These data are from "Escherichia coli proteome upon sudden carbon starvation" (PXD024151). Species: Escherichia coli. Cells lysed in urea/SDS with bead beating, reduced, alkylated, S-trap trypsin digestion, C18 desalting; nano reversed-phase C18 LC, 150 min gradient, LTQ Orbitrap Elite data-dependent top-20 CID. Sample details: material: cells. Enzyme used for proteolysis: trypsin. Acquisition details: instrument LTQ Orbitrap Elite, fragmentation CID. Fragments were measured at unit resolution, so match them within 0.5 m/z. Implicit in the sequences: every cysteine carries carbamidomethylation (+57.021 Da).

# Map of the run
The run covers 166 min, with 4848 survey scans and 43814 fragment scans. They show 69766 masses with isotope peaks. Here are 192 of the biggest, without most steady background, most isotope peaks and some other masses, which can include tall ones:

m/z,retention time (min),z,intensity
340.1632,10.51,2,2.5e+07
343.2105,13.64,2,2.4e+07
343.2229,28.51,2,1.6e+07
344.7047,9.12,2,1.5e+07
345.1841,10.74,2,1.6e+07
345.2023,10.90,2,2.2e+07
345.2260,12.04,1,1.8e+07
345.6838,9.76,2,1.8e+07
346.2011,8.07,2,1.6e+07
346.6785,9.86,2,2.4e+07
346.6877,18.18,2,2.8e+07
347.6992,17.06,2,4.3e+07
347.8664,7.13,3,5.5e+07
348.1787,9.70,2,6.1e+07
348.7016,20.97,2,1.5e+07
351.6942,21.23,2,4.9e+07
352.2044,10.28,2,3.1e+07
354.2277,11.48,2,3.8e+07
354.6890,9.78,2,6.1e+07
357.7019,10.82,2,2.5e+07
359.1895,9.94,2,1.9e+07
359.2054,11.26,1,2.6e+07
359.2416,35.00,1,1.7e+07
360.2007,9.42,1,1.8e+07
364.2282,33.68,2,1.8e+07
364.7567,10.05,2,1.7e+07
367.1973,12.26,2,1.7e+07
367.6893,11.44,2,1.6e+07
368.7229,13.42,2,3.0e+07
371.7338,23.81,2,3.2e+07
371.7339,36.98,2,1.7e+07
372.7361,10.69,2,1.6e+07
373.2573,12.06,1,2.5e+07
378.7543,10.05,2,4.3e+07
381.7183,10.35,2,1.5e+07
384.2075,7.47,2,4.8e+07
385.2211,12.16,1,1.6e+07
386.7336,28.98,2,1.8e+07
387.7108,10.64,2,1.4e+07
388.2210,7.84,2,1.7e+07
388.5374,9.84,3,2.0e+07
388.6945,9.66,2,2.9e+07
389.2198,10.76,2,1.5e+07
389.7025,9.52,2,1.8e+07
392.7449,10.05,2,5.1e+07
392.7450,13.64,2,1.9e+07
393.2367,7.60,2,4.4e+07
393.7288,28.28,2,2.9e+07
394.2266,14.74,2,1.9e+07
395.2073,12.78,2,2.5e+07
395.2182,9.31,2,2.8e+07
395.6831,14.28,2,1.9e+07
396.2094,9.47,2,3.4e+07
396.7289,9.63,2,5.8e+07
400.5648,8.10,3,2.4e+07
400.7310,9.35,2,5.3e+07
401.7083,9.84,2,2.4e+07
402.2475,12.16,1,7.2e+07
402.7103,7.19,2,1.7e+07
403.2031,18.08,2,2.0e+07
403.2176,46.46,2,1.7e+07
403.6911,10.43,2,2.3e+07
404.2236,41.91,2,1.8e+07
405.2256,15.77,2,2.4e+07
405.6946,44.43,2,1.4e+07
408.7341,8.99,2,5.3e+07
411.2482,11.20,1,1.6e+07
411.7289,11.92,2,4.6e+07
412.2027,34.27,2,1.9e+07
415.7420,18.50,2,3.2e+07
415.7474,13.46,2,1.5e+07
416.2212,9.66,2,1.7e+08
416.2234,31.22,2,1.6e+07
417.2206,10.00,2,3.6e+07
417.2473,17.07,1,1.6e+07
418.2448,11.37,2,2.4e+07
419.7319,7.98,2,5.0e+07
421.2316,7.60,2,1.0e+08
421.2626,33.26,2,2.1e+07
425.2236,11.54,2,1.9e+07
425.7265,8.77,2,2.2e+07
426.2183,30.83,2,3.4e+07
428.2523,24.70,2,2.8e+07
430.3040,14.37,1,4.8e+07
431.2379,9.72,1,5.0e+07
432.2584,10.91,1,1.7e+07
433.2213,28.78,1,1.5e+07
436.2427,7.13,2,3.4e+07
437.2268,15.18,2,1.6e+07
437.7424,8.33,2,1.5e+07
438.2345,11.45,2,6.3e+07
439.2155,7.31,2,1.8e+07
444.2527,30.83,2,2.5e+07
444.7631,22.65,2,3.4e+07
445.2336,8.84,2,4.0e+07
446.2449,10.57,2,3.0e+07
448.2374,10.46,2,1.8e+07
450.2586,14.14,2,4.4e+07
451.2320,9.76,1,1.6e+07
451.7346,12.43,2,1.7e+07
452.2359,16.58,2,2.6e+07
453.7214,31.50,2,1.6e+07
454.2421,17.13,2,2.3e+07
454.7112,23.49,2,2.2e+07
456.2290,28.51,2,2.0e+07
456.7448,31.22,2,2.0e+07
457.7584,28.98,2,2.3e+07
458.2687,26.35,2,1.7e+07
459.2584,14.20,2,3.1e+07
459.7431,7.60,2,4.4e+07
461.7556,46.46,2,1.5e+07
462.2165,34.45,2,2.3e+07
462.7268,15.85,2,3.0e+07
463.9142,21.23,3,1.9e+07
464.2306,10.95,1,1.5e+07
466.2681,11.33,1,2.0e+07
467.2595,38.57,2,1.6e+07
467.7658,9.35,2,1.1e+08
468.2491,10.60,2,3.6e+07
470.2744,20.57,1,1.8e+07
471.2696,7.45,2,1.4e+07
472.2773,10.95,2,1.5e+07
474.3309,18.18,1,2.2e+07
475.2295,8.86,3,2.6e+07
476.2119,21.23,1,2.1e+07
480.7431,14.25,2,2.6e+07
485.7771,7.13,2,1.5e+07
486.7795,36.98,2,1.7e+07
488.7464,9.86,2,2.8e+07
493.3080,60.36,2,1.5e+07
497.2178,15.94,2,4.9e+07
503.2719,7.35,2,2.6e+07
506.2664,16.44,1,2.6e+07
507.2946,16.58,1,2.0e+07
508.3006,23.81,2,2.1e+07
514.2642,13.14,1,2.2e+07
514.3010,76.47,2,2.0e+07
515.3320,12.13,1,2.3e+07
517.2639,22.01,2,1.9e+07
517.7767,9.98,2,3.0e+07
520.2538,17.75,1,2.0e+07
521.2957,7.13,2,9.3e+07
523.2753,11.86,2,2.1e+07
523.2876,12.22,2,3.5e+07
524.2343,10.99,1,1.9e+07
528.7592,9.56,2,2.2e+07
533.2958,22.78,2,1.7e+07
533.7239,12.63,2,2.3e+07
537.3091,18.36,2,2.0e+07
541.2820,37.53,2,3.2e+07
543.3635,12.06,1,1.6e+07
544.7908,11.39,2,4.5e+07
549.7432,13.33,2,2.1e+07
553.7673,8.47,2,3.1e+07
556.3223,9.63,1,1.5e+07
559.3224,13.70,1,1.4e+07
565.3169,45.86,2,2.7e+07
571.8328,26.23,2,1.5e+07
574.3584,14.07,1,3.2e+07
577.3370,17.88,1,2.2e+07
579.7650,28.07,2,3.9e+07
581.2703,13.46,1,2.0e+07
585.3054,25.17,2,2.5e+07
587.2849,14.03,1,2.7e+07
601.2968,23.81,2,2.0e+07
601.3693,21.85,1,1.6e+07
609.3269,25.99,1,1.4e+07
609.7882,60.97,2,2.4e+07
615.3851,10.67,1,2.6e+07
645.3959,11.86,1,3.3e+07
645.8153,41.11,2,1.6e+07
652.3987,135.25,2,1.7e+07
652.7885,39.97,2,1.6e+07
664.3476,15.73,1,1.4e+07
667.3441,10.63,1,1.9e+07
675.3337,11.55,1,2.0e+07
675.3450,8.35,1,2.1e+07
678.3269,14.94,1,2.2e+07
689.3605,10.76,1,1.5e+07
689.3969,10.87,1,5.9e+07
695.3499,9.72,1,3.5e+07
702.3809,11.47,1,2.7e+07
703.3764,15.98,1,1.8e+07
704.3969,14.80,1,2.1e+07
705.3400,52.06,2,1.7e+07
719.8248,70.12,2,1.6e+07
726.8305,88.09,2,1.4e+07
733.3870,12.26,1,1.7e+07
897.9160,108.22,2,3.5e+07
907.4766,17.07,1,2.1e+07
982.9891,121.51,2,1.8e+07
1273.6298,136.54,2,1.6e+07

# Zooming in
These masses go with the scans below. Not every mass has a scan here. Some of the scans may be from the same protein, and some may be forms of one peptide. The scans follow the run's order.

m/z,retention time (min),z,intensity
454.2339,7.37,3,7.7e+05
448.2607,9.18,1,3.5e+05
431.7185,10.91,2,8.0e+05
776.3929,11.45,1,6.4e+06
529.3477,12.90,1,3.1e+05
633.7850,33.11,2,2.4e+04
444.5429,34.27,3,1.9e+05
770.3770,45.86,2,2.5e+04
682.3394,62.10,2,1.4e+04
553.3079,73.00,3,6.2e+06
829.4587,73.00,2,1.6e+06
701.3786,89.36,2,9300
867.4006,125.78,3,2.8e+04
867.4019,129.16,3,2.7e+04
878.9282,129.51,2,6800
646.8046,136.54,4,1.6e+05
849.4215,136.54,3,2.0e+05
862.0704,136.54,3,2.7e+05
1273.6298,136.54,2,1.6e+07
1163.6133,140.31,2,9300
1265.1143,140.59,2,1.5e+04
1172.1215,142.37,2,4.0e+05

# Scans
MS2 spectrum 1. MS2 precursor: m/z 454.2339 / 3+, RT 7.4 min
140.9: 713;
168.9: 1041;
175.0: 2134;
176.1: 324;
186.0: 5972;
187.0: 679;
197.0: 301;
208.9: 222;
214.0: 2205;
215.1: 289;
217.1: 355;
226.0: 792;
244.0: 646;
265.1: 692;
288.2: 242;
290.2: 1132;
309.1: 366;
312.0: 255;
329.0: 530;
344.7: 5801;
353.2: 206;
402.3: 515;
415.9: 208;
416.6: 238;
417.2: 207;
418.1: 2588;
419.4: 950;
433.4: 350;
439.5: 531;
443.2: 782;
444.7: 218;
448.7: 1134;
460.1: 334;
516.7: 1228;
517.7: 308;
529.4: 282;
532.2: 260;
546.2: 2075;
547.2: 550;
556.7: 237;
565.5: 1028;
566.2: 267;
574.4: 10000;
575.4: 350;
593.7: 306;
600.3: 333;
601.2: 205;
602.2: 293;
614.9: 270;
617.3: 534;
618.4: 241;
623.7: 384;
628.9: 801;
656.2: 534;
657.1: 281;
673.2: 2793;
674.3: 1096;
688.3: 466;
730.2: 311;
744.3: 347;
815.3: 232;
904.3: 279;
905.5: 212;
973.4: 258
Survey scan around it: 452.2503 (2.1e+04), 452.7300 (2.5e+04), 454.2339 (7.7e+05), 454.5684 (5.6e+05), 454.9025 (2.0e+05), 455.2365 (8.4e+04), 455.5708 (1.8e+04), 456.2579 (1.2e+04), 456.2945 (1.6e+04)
Ranked matches: {"NVDKTDAAQKDR": "99%"}
Source protein: Chaperone SurA (surA, P0ABZ8)
Peak identities: 175.0 y1, 186.0 a2, 197.0 b2-NH3, 214.0 b2, 290.2 y2, 312.0 b3-NH3, 329.0 b3, 344.7 y6++, 418.1 y3, 516.7 y9++, 546.2 y4, 547.2 y4 13C, 565.5 y10-H2O++ or y10-NH3++, 574.4 y10++, 593.7 b11++, 617.3 y5, 618.4 y5 13C, 623.7 y11++, 673.2 b6, 674.3 b6 13C, 688.3 y6, 744.3 b7, 815.3 b8, 904.3 y8

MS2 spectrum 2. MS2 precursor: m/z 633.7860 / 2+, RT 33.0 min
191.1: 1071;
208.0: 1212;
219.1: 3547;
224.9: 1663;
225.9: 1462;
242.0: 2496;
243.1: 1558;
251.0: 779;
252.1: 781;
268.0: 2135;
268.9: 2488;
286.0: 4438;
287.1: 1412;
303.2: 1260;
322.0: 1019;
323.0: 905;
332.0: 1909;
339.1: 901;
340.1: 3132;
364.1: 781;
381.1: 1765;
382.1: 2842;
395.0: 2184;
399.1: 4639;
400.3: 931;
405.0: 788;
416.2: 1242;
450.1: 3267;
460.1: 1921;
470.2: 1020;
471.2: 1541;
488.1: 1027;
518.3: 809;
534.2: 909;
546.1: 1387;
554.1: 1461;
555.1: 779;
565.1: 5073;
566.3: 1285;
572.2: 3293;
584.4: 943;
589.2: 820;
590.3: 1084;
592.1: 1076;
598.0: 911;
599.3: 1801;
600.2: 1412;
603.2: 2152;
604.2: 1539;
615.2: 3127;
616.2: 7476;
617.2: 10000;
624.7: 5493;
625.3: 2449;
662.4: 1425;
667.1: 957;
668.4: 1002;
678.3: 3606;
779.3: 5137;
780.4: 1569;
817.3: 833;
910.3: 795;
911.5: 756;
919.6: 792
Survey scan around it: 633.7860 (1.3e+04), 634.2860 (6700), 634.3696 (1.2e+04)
Ranked matches: {"QNNMTLDQM[Oxidation]R": "99%"}
Source protein: Chaperone SurA (surA, P0ABZ8)
Peak identities: 224.9 b2-H2O, 322.0 y2, 339.1 b3-H2O, 340.1 b3-NH3 or y5++, 450.1 y3, 460.1 a4, 470.2 b4-H2O, 471.2 b4-NH3, 488.1 b4, 565.1 y4, 566.3 y4 13C, 589.2 b5, 624.7 p-H2O++, 678.3 y5, 779.3 y6, 780.4 y6 13C, 817.3 b7, 910.3 y7

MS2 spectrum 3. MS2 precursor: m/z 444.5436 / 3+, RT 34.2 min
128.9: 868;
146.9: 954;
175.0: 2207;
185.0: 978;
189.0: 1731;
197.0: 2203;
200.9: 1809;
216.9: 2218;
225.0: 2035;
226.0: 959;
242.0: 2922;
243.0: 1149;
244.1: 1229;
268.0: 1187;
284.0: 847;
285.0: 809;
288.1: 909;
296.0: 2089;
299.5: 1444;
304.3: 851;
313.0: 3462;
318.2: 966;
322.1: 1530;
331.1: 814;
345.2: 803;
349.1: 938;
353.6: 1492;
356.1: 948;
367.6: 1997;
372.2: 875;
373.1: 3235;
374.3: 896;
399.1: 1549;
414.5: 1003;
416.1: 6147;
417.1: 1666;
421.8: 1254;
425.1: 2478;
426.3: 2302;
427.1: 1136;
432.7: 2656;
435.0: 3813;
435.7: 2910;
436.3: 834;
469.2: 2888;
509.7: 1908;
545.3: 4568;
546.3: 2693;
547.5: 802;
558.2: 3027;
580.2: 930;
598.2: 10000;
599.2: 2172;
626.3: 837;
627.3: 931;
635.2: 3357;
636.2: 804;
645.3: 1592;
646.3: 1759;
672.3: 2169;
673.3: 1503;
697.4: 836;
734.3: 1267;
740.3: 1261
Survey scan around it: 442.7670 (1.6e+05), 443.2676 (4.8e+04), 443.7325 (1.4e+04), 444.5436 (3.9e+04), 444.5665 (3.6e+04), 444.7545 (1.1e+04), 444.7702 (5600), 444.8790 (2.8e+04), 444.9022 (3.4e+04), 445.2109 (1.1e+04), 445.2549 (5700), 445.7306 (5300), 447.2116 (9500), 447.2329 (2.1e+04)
Ranked matches: {"KSTCTGVEM[Oxidation]FR": "99%"}
Source protein: Elongation factor Tu (tufA, P0A6N3)
Peak identities: 175.0 y1, 318.2 b6++, 322.1 y2, 349.1 y5++, 367.6 b7++, 469.2 y3, 598.2 y4, 599.2 y4 13C, 635.2 b6, 636.2 b6 13C, 697.4 y5, 734.3 b7

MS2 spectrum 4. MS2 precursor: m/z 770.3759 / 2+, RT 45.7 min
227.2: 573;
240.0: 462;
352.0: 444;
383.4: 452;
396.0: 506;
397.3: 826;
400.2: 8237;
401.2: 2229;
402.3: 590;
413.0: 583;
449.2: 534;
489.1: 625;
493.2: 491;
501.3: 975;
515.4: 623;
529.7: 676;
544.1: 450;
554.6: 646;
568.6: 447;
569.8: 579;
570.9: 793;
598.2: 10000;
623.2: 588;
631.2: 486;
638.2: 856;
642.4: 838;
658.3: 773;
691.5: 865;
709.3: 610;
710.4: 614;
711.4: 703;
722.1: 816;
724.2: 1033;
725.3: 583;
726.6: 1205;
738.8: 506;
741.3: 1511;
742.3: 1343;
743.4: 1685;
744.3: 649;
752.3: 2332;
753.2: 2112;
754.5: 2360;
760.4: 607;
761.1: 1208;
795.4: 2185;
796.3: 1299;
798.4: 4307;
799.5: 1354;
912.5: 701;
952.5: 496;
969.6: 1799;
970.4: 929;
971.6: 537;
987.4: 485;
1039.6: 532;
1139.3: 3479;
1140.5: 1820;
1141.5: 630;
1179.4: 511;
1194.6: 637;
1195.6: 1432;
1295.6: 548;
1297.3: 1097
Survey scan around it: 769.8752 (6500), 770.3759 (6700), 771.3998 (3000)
Ranked matches: {"ASADPQGNPWDPKR selected as M+1": "90%"}
Source protein: Formate dehydrogenase-O major subunit (fdoG, P32176)
Peak identities: 400.2 y3, 401.2 y3 13C, 515.4 y4, 598.2 y10++, 724.2 b8-NH3, 725.3 b8-NH3 13C, 741.3 b8, 761.1 p-H2O++, 798.4 y6, 799.5 y6 13C, 912.5 y7, 952.5 y8-NH3, 969.6 y8, 970.4 y8 13C, 1139.3 b11, 1140.5 b11 13C, 1194.6 y10

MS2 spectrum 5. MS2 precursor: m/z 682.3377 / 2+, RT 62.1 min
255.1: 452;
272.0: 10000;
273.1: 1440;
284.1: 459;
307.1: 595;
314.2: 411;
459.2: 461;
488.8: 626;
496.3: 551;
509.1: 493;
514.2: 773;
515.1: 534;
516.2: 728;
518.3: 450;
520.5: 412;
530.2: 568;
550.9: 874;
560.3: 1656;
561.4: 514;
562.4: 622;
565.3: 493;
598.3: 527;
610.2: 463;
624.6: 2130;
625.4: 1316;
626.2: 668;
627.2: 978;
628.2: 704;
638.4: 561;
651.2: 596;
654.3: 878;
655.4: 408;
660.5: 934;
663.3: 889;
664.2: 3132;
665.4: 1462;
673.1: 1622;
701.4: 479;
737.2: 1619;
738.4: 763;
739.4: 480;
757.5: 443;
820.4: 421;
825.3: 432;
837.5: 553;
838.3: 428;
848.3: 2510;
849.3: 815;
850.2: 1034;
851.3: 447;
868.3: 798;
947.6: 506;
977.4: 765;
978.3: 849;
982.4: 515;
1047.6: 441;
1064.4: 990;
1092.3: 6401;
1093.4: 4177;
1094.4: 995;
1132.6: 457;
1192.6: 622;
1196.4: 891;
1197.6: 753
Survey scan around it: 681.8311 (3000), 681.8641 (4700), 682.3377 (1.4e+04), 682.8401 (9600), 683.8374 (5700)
Ranked matches: {"DESFTNRLEPR": "90%"}
Source protein: Protein HtrL (htrL, P25666)
Peak identities: 255.1 y2-NH3, 272.0 y2, 496.3 y4-H2O, 514.2 y4, 560.3 y9++, 624.6 y10++, 673.1 p-H2O++, 850.2 b7, 851.3 b7 13C, 868.3 y7-NH3, 1064.4 a9, 1092.3 b9, 1093.4 b9 13C

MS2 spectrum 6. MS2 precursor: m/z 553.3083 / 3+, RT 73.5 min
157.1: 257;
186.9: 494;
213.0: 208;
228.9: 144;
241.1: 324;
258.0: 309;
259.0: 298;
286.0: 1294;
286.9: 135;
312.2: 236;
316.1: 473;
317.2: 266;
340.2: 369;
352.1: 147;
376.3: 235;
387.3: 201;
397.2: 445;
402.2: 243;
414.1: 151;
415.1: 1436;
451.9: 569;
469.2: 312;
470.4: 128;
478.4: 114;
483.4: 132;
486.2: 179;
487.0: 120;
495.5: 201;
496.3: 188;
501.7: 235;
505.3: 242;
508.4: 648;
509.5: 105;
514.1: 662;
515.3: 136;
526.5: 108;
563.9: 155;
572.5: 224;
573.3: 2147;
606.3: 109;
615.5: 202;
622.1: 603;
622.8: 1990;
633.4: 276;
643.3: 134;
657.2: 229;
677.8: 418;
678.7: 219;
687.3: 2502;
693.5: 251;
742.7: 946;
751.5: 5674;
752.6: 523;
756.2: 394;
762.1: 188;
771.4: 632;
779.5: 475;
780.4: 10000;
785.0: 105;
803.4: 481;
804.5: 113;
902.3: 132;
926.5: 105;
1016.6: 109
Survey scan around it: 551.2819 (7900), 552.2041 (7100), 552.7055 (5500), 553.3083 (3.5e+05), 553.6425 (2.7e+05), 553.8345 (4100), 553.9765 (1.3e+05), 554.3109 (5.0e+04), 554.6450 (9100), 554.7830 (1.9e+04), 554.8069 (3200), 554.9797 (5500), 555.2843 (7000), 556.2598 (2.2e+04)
Ranked matches: {"VGEEVEIVGIKETQK": "99%"}
Source protein: Elongation factor Tu (tufA, P0A6N3)
Peak identities: 157.1 b2, 286.0 b3, 397.2 b4-H2O, 402.2 y7++, 415.1 b4, 451.9 y8++, 508.4 y9++, 514.1 b5, 515.3 b5 13C, 573.3 y10++, 622.8 y11++, 677.8 y12-H2O++, 687.3 y12++, 742.7 y13-NH3++ or y13-H2O++, 751.5 y13++, 780.4 y14++, 803.4 y7, 804.5 y7 13C

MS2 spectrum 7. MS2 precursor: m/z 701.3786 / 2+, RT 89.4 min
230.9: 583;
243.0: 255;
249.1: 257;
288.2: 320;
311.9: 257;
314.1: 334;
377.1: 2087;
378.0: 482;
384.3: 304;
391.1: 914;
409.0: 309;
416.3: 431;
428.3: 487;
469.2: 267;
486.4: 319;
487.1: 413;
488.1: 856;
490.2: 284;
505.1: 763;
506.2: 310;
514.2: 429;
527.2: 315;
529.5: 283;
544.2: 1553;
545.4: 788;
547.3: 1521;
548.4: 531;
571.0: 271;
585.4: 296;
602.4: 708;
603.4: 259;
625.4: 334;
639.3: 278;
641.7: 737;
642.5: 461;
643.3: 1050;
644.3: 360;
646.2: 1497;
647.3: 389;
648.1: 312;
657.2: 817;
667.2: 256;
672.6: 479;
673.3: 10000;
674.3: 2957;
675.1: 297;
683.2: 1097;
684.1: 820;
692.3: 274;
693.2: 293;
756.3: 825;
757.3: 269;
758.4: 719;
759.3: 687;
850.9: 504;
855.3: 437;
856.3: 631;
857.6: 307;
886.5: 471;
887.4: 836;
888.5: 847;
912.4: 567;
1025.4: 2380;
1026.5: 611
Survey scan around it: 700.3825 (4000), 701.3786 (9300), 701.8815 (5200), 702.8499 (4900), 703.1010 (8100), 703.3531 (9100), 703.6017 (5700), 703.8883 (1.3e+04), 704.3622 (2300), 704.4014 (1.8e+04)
Ranked matches: {"VGEEVEIVGIKET": "99%"}
Source protein: Elongation factor Tu (tufA, P0A6N3)
Peak identities: 230.9 y2-H2O, 249.1 y2, 377.1 y3, 378.0 y3 13C, 490.2 y4, 514.2 b5, 547.3 y5, 548.4 y5 13C, 643.3 b6, 644.3 b6 13C, 646.2 y6, 647.3 y6 13C, 756.3 b7, 757.3 b7 13C, 855.3 b8, 888.5 y8, 912.4 b9, 1025.4 b10, 1026.5 b10 13C

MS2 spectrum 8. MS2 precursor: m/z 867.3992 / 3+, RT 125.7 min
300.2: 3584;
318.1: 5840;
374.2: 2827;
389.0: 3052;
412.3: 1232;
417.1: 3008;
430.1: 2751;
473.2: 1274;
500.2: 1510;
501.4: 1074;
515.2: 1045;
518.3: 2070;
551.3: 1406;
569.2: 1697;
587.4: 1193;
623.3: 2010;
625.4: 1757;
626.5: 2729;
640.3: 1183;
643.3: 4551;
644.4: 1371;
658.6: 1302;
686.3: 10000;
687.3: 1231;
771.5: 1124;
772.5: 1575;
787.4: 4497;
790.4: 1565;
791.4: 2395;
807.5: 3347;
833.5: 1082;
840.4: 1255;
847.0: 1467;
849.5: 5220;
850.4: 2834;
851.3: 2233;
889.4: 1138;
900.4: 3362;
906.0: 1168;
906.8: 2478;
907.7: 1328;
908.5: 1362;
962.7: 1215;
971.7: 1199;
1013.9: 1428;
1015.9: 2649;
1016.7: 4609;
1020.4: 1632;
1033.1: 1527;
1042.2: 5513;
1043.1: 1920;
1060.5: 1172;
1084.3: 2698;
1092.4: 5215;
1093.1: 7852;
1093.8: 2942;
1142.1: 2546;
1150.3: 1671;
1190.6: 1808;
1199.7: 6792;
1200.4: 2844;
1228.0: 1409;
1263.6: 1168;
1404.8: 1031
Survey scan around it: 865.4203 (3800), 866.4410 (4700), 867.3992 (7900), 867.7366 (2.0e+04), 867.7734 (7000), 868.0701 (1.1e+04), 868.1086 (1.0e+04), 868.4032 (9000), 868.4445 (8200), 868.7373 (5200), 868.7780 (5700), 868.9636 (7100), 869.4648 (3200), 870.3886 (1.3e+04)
Ranked matches: {"TTDVTGTIELPEGVEMVM[Oxidation]PGDNIK, carrying a calcium ion in place of two protons (+37.947 Da) at an undetermined site": "90%"}
Source protein: Elongation factor Tu (tufA, P0A6N3)
Peak identities: 300.2 b3-H2O, 318.1 b3, 374.2 y3, 417.1 b4, 500.2 b5-H2O, 518.3 b5, 643.3 y6, 644.4 y6 13C, 790.4 y7, 889.4 y8, 906.0 b17++, 906.8 y16++, 1013.9 y18++, 1020.4 y9, 1033.1 y19-H2O++, 1042.2 y19++, 1092.4 y20++, 1142.1 y21++, 1199.7 y22++, 1228.0 b23++

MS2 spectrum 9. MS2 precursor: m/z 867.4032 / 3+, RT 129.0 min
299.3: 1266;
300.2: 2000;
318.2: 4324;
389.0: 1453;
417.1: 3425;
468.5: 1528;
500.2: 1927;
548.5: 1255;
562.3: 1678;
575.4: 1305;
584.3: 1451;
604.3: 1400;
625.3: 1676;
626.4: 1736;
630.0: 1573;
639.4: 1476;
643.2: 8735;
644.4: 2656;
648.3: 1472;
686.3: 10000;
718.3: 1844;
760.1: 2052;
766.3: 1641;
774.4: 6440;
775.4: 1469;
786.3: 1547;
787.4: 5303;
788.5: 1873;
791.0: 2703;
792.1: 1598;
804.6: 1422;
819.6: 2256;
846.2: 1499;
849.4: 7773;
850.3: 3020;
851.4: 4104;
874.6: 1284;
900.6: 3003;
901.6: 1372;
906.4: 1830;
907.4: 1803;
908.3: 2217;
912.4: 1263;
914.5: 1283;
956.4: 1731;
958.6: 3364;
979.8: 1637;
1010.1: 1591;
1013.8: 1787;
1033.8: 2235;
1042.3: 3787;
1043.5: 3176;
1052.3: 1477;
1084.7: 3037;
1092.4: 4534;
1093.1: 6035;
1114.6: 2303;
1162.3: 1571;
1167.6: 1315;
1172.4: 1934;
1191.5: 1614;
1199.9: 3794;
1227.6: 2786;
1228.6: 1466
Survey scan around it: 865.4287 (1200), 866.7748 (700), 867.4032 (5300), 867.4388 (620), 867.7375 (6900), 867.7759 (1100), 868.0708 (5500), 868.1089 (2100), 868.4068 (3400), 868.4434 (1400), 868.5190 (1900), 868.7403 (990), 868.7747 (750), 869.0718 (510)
Ranked matches: {"TTDVTGTIELPEGVEM[Oxidation]VMPGDNIK + a calcium ion in place of two protons (+37.947 Da) (site open)": "40%"}
Source protein: Elongation factor Tu (tufA, P0A6N3), if the peptide is right
Peak identities: 300.2 b3-H2O, 318.2 b3, 417.1 b4, 500.2 b5-H2O, 575.4 b6, 639.4 b12-H2O++, 643.2 y6, 644.4 y6 13C, 648.3 b12++ or a7, 766.3 y14++, 774.4 y7, 775.4 y7 13C, 791.0 b15++, 906.4 y16++, 956.4 b9, 979.8 b18++, 1013.8 y18++, 1042.3 y19++, 1092.4 y20++, 1199.9 y22++, 1227.6 b23++

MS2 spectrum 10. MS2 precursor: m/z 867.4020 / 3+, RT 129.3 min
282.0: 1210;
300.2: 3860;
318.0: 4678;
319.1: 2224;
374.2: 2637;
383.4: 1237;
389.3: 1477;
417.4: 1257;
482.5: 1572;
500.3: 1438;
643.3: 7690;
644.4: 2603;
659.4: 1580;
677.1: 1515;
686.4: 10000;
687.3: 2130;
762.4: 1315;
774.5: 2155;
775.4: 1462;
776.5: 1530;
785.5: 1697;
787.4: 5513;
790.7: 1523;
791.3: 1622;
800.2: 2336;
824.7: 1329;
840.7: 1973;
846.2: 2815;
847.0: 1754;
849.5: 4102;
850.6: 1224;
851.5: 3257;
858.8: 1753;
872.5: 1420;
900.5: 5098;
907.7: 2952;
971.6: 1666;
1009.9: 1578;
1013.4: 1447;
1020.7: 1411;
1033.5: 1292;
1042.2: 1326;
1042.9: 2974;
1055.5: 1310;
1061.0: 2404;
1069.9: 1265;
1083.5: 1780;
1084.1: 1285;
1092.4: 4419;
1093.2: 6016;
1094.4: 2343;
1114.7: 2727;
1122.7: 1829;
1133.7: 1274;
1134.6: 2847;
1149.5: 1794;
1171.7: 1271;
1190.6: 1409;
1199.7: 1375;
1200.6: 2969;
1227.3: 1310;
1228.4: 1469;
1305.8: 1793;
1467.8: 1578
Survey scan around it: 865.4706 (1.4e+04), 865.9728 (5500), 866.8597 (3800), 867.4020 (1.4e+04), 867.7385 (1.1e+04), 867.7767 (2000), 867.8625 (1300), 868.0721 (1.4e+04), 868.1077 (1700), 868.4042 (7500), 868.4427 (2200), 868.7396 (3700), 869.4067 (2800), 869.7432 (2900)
The same precursor as scan 8, but 4 min later. A modification may sit on another residue here, which would move the fragments between the two sites. The peaks in common include that scan's b3, y3, y6, y9, y18++, y19++, y20++ and y22++.
Ranked matches: {"TTDVTGTIELPEGVEM[Oxidation]VMPGDNIK with a calcium ion in place of two protons (+37.947 Da) (unlocalised)": "80%", "TTDVTGTIELPEGVEMVM[Oxidation]PGDNIK with a calcium ion in place of two protons (+37.947 Da) (unlocalised)": "10%"}
Source protein: Elongation factor Tu (tufA, P0A6N3)
Peak identities under the best match: 300.2 b3-H2O, 318.0 b3, 374.2 y3, 500.3 b5-H2O, 643.3 y6, 644.4 y6 13C, 677.1 b13++, 774.5 y7, 791.3 b15++, 1013.4 y18++, 1020.7 y9, 1042.2 y19++, 1092.4 y20++, 1149.5 y10, 1199.7 y22++

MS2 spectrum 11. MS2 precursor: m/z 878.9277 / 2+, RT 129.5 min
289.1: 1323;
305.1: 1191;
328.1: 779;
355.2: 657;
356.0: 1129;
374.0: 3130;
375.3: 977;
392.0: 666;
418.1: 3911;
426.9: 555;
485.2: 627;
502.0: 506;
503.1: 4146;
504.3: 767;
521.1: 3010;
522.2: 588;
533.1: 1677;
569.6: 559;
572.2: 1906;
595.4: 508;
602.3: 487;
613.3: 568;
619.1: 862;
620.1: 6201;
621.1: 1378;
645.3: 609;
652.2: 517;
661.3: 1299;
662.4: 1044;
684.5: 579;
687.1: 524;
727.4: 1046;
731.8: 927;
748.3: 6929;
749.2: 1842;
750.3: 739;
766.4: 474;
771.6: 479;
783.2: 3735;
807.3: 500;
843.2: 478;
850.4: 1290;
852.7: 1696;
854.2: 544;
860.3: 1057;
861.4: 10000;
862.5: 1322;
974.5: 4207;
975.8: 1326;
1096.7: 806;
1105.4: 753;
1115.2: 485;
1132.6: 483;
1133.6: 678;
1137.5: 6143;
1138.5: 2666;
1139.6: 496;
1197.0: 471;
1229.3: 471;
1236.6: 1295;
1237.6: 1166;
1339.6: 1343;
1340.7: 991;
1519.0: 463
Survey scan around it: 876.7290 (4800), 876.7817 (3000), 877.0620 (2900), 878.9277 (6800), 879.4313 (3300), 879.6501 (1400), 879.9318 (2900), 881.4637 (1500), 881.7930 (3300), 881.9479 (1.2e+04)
Ranked matches: {"[Formyl]-FESEVYILSKDEGGR": "90%"}
Source protein: Elongation factor Tu (tufA, P0A6N3)
Peak identities: 289.1 y3, 305.1 b2, 374.0 b3-H2O, 392.0 b3, 418.1 y4, 503.1 b4-H2O, 521.1 b4, 522.2 b4 13C, 533.1 y5, 619.1 y11++, 620.1 b5, 621.1 b5 13C, 661.3 y6, 727.4 y13++, 748.3 y7, 749.2 y7 13C, 783.2 b6, 861.4 y8, 862.5 y8 13C, 974.5 y9, 1137.5 y10, 1138.5 y10 13C, 1236.6 y11, 1237.6 y11 13C, 1339.6 b11, 1340.7 b11 13C

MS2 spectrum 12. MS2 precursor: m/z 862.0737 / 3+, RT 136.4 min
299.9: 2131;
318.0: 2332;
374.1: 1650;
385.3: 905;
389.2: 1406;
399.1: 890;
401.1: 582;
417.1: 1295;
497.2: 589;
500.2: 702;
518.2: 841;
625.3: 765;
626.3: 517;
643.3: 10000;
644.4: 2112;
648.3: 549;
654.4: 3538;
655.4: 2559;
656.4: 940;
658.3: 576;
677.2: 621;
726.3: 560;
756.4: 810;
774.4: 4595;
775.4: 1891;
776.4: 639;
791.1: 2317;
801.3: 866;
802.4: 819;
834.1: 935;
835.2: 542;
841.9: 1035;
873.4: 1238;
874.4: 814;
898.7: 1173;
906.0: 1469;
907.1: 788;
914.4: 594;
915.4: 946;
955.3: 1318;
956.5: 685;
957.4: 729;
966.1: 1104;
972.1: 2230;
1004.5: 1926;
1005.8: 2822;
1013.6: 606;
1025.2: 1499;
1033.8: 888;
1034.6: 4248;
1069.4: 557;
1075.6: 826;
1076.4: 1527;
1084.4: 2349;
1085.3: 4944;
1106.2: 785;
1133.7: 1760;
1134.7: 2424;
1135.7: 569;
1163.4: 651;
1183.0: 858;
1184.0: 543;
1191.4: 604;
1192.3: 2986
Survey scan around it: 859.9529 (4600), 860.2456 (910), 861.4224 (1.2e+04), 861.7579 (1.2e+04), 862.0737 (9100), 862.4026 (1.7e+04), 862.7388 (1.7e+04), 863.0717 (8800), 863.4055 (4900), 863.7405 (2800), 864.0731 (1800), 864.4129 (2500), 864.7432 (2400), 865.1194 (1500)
Compared with scan 8, this peptide measures about 15.98 Da lighter. Recurring here: that scan's b3, b4, b5, b17++, y3 and y6. Moved by the same mass, divided by the ion's charge: that scan's y7 to 774.4, y8 to 873.4, y9 to 1004.5, y16++ to 898.7, y18++ to 1005.8.
Ranked matches: {"TTDVTGTIELPEGVEMVMPGDNIK with a potassium ion in place of a proton (+37.956 Da) (unlocalised)": "90%"}
Source protein: Elongation factor Tu (tufA, P0A6N3)
Peak identities: 318.0 b3, 374.1 y3, 389.2 a4, 399.1 b4-H2O, 417.1 b4, 500.2 b5-H2O, 518.2 b5, 625.3 y6-H2O, 643.3 y6, 644.4 y6 13C, 658.3 b7-H2O, 726.3 b14++, 756.4 y7-H2O, 774.4 y7, 775.4 y7 13C, 791.1 b15++, 834.1 y15++, 873.4 y8, 874.4 y8 13C, 898.7 y16++, 906.0 b17++, 955.3 y17++, 1004.5 y9, 1005.8 y18++, 1013.6 b10-H2O, 1084.4 y20++, 1106.2 b21++, 1133.7 y10, 1191.4 y22++

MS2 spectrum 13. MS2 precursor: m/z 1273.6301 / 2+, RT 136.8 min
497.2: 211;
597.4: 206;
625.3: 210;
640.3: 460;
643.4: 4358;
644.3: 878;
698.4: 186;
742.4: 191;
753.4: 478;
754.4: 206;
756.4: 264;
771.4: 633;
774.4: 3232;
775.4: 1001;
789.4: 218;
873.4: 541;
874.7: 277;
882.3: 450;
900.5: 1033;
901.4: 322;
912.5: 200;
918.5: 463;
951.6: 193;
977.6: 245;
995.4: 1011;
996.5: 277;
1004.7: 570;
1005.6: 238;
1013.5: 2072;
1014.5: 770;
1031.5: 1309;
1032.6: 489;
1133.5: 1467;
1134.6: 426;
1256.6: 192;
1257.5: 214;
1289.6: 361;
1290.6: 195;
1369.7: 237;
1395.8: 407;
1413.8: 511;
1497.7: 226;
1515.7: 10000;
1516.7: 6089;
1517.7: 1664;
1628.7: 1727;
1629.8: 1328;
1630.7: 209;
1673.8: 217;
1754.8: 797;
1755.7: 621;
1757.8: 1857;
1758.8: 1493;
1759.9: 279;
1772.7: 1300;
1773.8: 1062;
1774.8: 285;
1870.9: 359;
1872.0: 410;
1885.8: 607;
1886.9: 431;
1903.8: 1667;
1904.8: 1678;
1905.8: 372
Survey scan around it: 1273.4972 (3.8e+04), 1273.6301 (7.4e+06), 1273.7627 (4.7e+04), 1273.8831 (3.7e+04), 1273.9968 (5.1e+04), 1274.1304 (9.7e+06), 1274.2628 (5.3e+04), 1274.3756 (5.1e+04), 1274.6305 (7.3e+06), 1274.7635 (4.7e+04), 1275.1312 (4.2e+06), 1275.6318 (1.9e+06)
Relative to scan 12, this peptide measures about 37.95 Da lighter. The peaks in common include scan 12's y6, y7, y8 and y10.
Ranked matches: {"TTDVTGTIELPEGVEMVMPGDNIK": "90%"}
Source protein: Elongation factor Tu (tufA, P0A6N3)
Peak identities: 625.3 y6-H2O, 643.4 y6, 644.3 y6 13C, 756.4 y7-H2O, 771.4 b8-H2O, 774.4 y7, 775.4 y7 13C, 789.4 b8, 873.4 y8, 900.5 b9-H2O, 918.5 b9, 977.6 y18-H2O++, 1013.5 b10-H2O, 1014.5 b10-H2O 13C, 1031.5 b10, 1032.6 b10 13C, 1133.5 y10, 1134.6 y10 13C, 1257.5 b12, 1289.6 y12, 1290.6 y12 13C, 1395.8 b14-H2O, 1413.8 b14, 1497.7 y14-H2O, 1515.7 y14, 1516.7 y14 13C, 1628.7 y15, 1629.8 y15 13C, 1673.8 b16, 1754.8 b17-H2O, 1755.7 b17-H2O 13C, 1757.8 y16, 1758.8 y16 13C, 1772.7 b17, 1773.8 b17 13C, 1870.9 y17, 1872.0 y17 13C, 1885.8 b18-H2O, 1886.9 b18-H2O 13C, 1903.8 b18, 1904.8 b18 13C

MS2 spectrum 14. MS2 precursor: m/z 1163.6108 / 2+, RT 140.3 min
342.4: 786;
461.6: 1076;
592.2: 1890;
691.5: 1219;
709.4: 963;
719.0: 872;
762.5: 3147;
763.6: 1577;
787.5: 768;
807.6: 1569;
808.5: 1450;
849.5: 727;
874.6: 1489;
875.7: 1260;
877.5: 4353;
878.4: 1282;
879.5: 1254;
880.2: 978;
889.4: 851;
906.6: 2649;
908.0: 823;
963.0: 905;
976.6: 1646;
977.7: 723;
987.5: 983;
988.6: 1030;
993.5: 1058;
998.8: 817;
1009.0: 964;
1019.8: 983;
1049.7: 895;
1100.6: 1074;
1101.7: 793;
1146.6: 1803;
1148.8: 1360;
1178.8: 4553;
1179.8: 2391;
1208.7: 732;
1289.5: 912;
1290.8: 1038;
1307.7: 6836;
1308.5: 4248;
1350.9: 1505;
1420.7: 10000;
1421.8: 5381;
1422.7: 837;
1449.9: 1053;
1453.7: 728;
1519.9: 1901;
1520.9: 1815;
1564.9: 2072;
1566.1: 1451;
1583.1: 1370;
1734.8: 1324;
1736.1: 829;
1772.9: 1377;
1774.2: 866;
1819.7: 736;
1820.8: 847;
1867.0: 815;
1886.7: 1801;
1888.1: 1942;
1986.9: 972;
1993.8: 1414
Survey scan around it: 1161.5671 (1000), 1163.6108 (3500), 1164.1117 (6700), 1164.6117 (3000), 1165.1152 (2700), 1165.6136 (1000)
Ranked matches: {"VAAVVNN[Ammonia-loss]GVVLESDVDGLMQSVK": "60%", "VAAVVN[Ammonia-loss]NGVVLESDVDGLMQSVK": "15%"}
Source protein: Chaperone SurA (surA, P0ABZ8), if the peptide is right
Peak identities under the best match: 461.6 y4, 592.2 y5, 691.5 b8-NH3, 762.5 y7, 763.6 y7 13C, 807.6 b9, 877.5 y8, 878.4 y8 13C, 889.4 b10-NH3, 906.6 b10, 976.6 y9, 977.7 y9 13C, 993.5 y19++, 1019.8 b11, 1148.8 b12, 1178.8 y11, 1179.8 y11 13C, 1307.7 y12, 1350.9 b14, 1420.7 y13, 1421.8 y13 13C, 1449.9 b15, 1519.9 y14, 1520.9 y14 13C, 1564.9 b16, 1734.8 b18, 1772.9 y17

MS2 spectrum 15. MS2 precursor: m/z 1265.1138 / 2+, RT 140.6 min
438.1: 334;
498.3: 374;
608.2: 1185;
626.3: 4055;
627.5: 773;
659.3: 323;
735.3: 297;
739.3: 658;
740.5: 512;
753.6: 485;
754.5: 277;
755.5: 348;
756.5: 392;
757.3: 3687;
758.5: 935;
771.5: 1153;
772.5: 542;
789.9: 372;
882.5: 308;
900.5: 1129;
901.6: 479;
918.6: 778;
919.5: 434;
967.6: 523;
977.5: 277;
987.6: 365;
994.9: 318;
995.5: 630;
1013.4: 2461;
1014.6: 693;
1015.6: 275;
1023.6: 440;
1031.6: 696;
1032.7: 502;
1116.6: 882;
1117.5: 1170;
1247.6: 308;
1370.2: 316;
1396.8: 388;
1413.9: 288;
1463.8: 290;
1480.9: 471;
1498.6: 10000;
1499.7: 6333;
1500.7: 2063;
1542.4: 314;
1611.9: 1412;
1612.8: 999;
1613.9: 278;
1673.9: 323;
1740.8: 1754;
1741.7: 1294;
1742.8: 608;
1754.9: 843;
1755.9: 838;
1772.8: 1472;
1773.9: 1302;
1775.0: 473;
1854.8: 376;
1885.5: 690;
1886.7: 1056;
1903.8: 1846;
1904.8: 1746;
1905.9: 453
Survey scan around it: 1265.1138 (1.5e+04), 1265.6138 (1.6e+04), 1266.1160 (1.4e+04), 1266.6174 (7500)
Ranked matches: {"TTDVTGTIELPEGVEMVMPGDN[Ammonia-loss]IK": "35%"}
Source protein: Elongation factor Tu (tufA, P0A6N3), if the peptide is right
Peak identities: 608.2 y6-H2O, 626.3 y6, 739.3 y7-H2O, 757.3 y7, 771.5 b8-H2O, 772.5 b8-H2O 13C, 900.5 b9-H2O, 901.6 b9-H2O 13C, 987.6 y9, 1013.4 b10-H2O, 1014.6 b10-H2O 13C, 1116.6 y10, 1498.6 y14, 1499.7 y14 13C, 1611.9 y15, 1612.8 y15 13C, 1740.8 y16, 1741.7 y16 13C, 1754.9 b17-H2O, 1755.9 b17-H2O 13C, 1772.8 b17, 1773.9 b17 13C, 1903.8 b18, 1904.8 b18 13C

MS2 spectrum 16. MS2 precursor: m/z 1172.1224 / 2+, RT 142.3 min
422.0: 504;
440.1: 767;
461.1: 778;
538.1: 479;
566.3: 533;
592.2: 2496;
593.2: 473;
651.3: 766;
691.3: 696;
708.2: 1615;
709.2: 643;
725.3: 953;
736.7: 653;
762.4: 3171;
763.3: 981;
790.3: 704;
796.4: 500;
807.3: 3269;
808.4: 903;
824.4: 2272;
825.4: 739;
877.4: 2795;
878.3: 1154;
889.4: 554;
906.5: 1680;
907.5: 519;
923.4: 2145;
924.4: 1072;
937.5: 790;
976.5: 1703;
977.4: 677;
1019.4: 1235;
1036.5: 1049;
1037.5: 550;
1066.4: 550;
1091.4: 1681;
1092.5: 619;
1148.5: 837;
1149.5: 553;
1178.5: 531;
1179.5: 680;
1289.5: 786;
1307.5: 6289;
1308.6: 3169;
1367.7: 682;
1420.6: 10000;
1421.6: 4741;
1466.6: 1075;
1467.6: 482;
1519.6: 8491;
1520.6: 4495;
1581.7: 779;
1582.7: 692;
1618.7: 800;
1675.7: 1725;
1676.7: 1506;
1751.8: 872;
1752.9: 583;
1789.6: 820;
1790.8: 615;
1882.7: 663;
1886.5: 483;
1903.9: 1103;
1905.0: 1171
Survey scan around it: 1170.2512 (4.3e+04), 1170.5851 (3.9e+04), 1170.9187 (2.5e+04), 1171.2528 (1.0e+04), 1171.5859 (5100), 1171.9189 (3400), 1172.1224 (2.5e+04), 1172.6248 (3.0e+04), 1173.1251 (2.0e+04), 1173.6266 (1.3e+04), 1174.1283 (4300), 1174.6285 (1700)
Ranked matches: {"VAAVVNNGVVLESDVDGLMQSVK": "99%"}
Source protein: Chaperone SurA (surA, P0ABZ8)
Peak identities: 440.1 b5, 461.1 y4, 592.2 y5, 593.2 y5 13C, 651.3 b7-NH3, 708.2 b8-NH3, 709.2 b8-NH3 13C, 725.3 b8, 762.4 y7, 763.3 y7 13C, 796.4 a9, 807.3 b9-NH3, 808.4 b9-NH3 13C, 824.4 b9, 825.4 b9 13C, 877.4 y8, 878.3 y8 13C, 906.5 b10-NH3, 907.5 b10-NH3 13C, 923.4 b10, 924.4 b10 13C, 976.5 y9, 977.4 y9 13C, 1036.5 b11, 1037.5 b11 13C, 1091.4 y10, 1092.5 y10 13C, 1148.5 b12-NH3, 1149.5 b12-NH3 13C, 1178.5 y11, 1289.5 y12-H2O, 1307.5 y12, 1308.6 y12 13C, 1367.7 b14, 1420.6 y13, 1421.6 y13 13C, 1466.6 b15, 1467.6 b15 13C, 1519.6 y14, 1520.6 y14 13C, 1581.7 b16, 1582.7 b16 13C, 1618.7 y15, 1675.7 y16, 1676.7 y16 13C, 1751.8 b18, 1752.9 b18 13C, 1789.6 y17, 1790.8 y17 13C, 1882.7 b19, 1903.9 y18, 1905.0 y18 13C

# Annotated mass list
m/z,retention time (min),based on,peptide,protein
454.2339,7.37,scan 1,NVDKTDAAQKDR,surA
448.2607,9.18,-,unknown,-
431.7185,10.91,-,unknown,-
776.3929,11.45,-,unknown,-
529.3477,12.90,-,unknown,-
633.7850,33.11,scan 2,QNNMTLDQM[Oxidation]R,surA
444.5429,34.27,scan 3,KSTCTGVEM[Oxidation]FR,tufA
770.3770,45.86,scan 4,ASADPQGNPWDPKR selected as M+1,fdoG
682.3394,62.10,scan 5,DESFTNRLEPR,htrL
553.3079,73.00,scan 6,VGEEVEIVGIKETQK,tufA
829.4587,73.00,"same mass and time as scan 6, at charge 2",VGEEVEIVGIKETQK,tufA
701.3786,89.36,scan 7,VGEEVEIVGIKET,tufA
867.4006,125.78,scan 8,TTDVTGTIELPEGVEMVM[Oxidation]PGDNIK with a calcium ion in place of two protons (+37.947 Da); the site is not settled,tufA
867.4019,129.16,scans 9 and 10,TTDVTGTIELPEGVEM[Oxidation]VMPGDNIK + a calcium ion in place of two protons (+37.947 Da) (site open) (site uncertain),tufA
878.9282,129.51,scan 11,[Formyl]-FESEVYILSKDEGGR,tufA
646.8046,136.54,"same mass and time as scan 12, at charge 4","TTDVTGTIELPEGVEMVMPGDNIK and a potassium ion in place of a proton (+37.956 Da), position not fixed by the fragments",tufA
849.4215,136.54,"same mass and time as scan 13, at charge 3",TTDVTGTIELPEGVEMVMPGDNIK,tufA
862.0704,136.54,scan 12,"TTDVTGTIELPEGVEMVMPGDNIK, carrying a potassium ion in place of a proton (+37.956 Da) at an undetermined site",tufA
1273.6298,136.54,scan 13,TTDVTGTIELPEGVEMVMPGDNIK,tufA
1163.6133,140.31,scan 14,VAAVVNN[Ammonia-loss]GVVLESDVDGLMQSVK (uncertain),"surA, if the peptide is right"
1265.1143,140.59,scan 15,TTDVTGTIELPEGVEMVMPGDN[Ammonia-loss]IK (only a guess),"tufA, if the peptide is right"
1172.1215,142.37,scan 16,VAAVVNNGVVLESDVDGLMQSVK,surA

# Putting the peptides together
- Scans 1, 2 and 16: 3 peptides of Chaperone SurA (surA, P0ABZ8). These scans cover residues 28-50, 106-115 and 385-396 of its 428 residues. Scan 14 may belong here too.
- Scans 3, 6, 7, 8, 10, 11, 12 and 13: 5 peptides of Elongation factor Tu (tufA, P0A6N3). These scans cover residues 239-263, 305-319 and 335-358 of its 394 residues. Scans 9 and 15 may belong here too.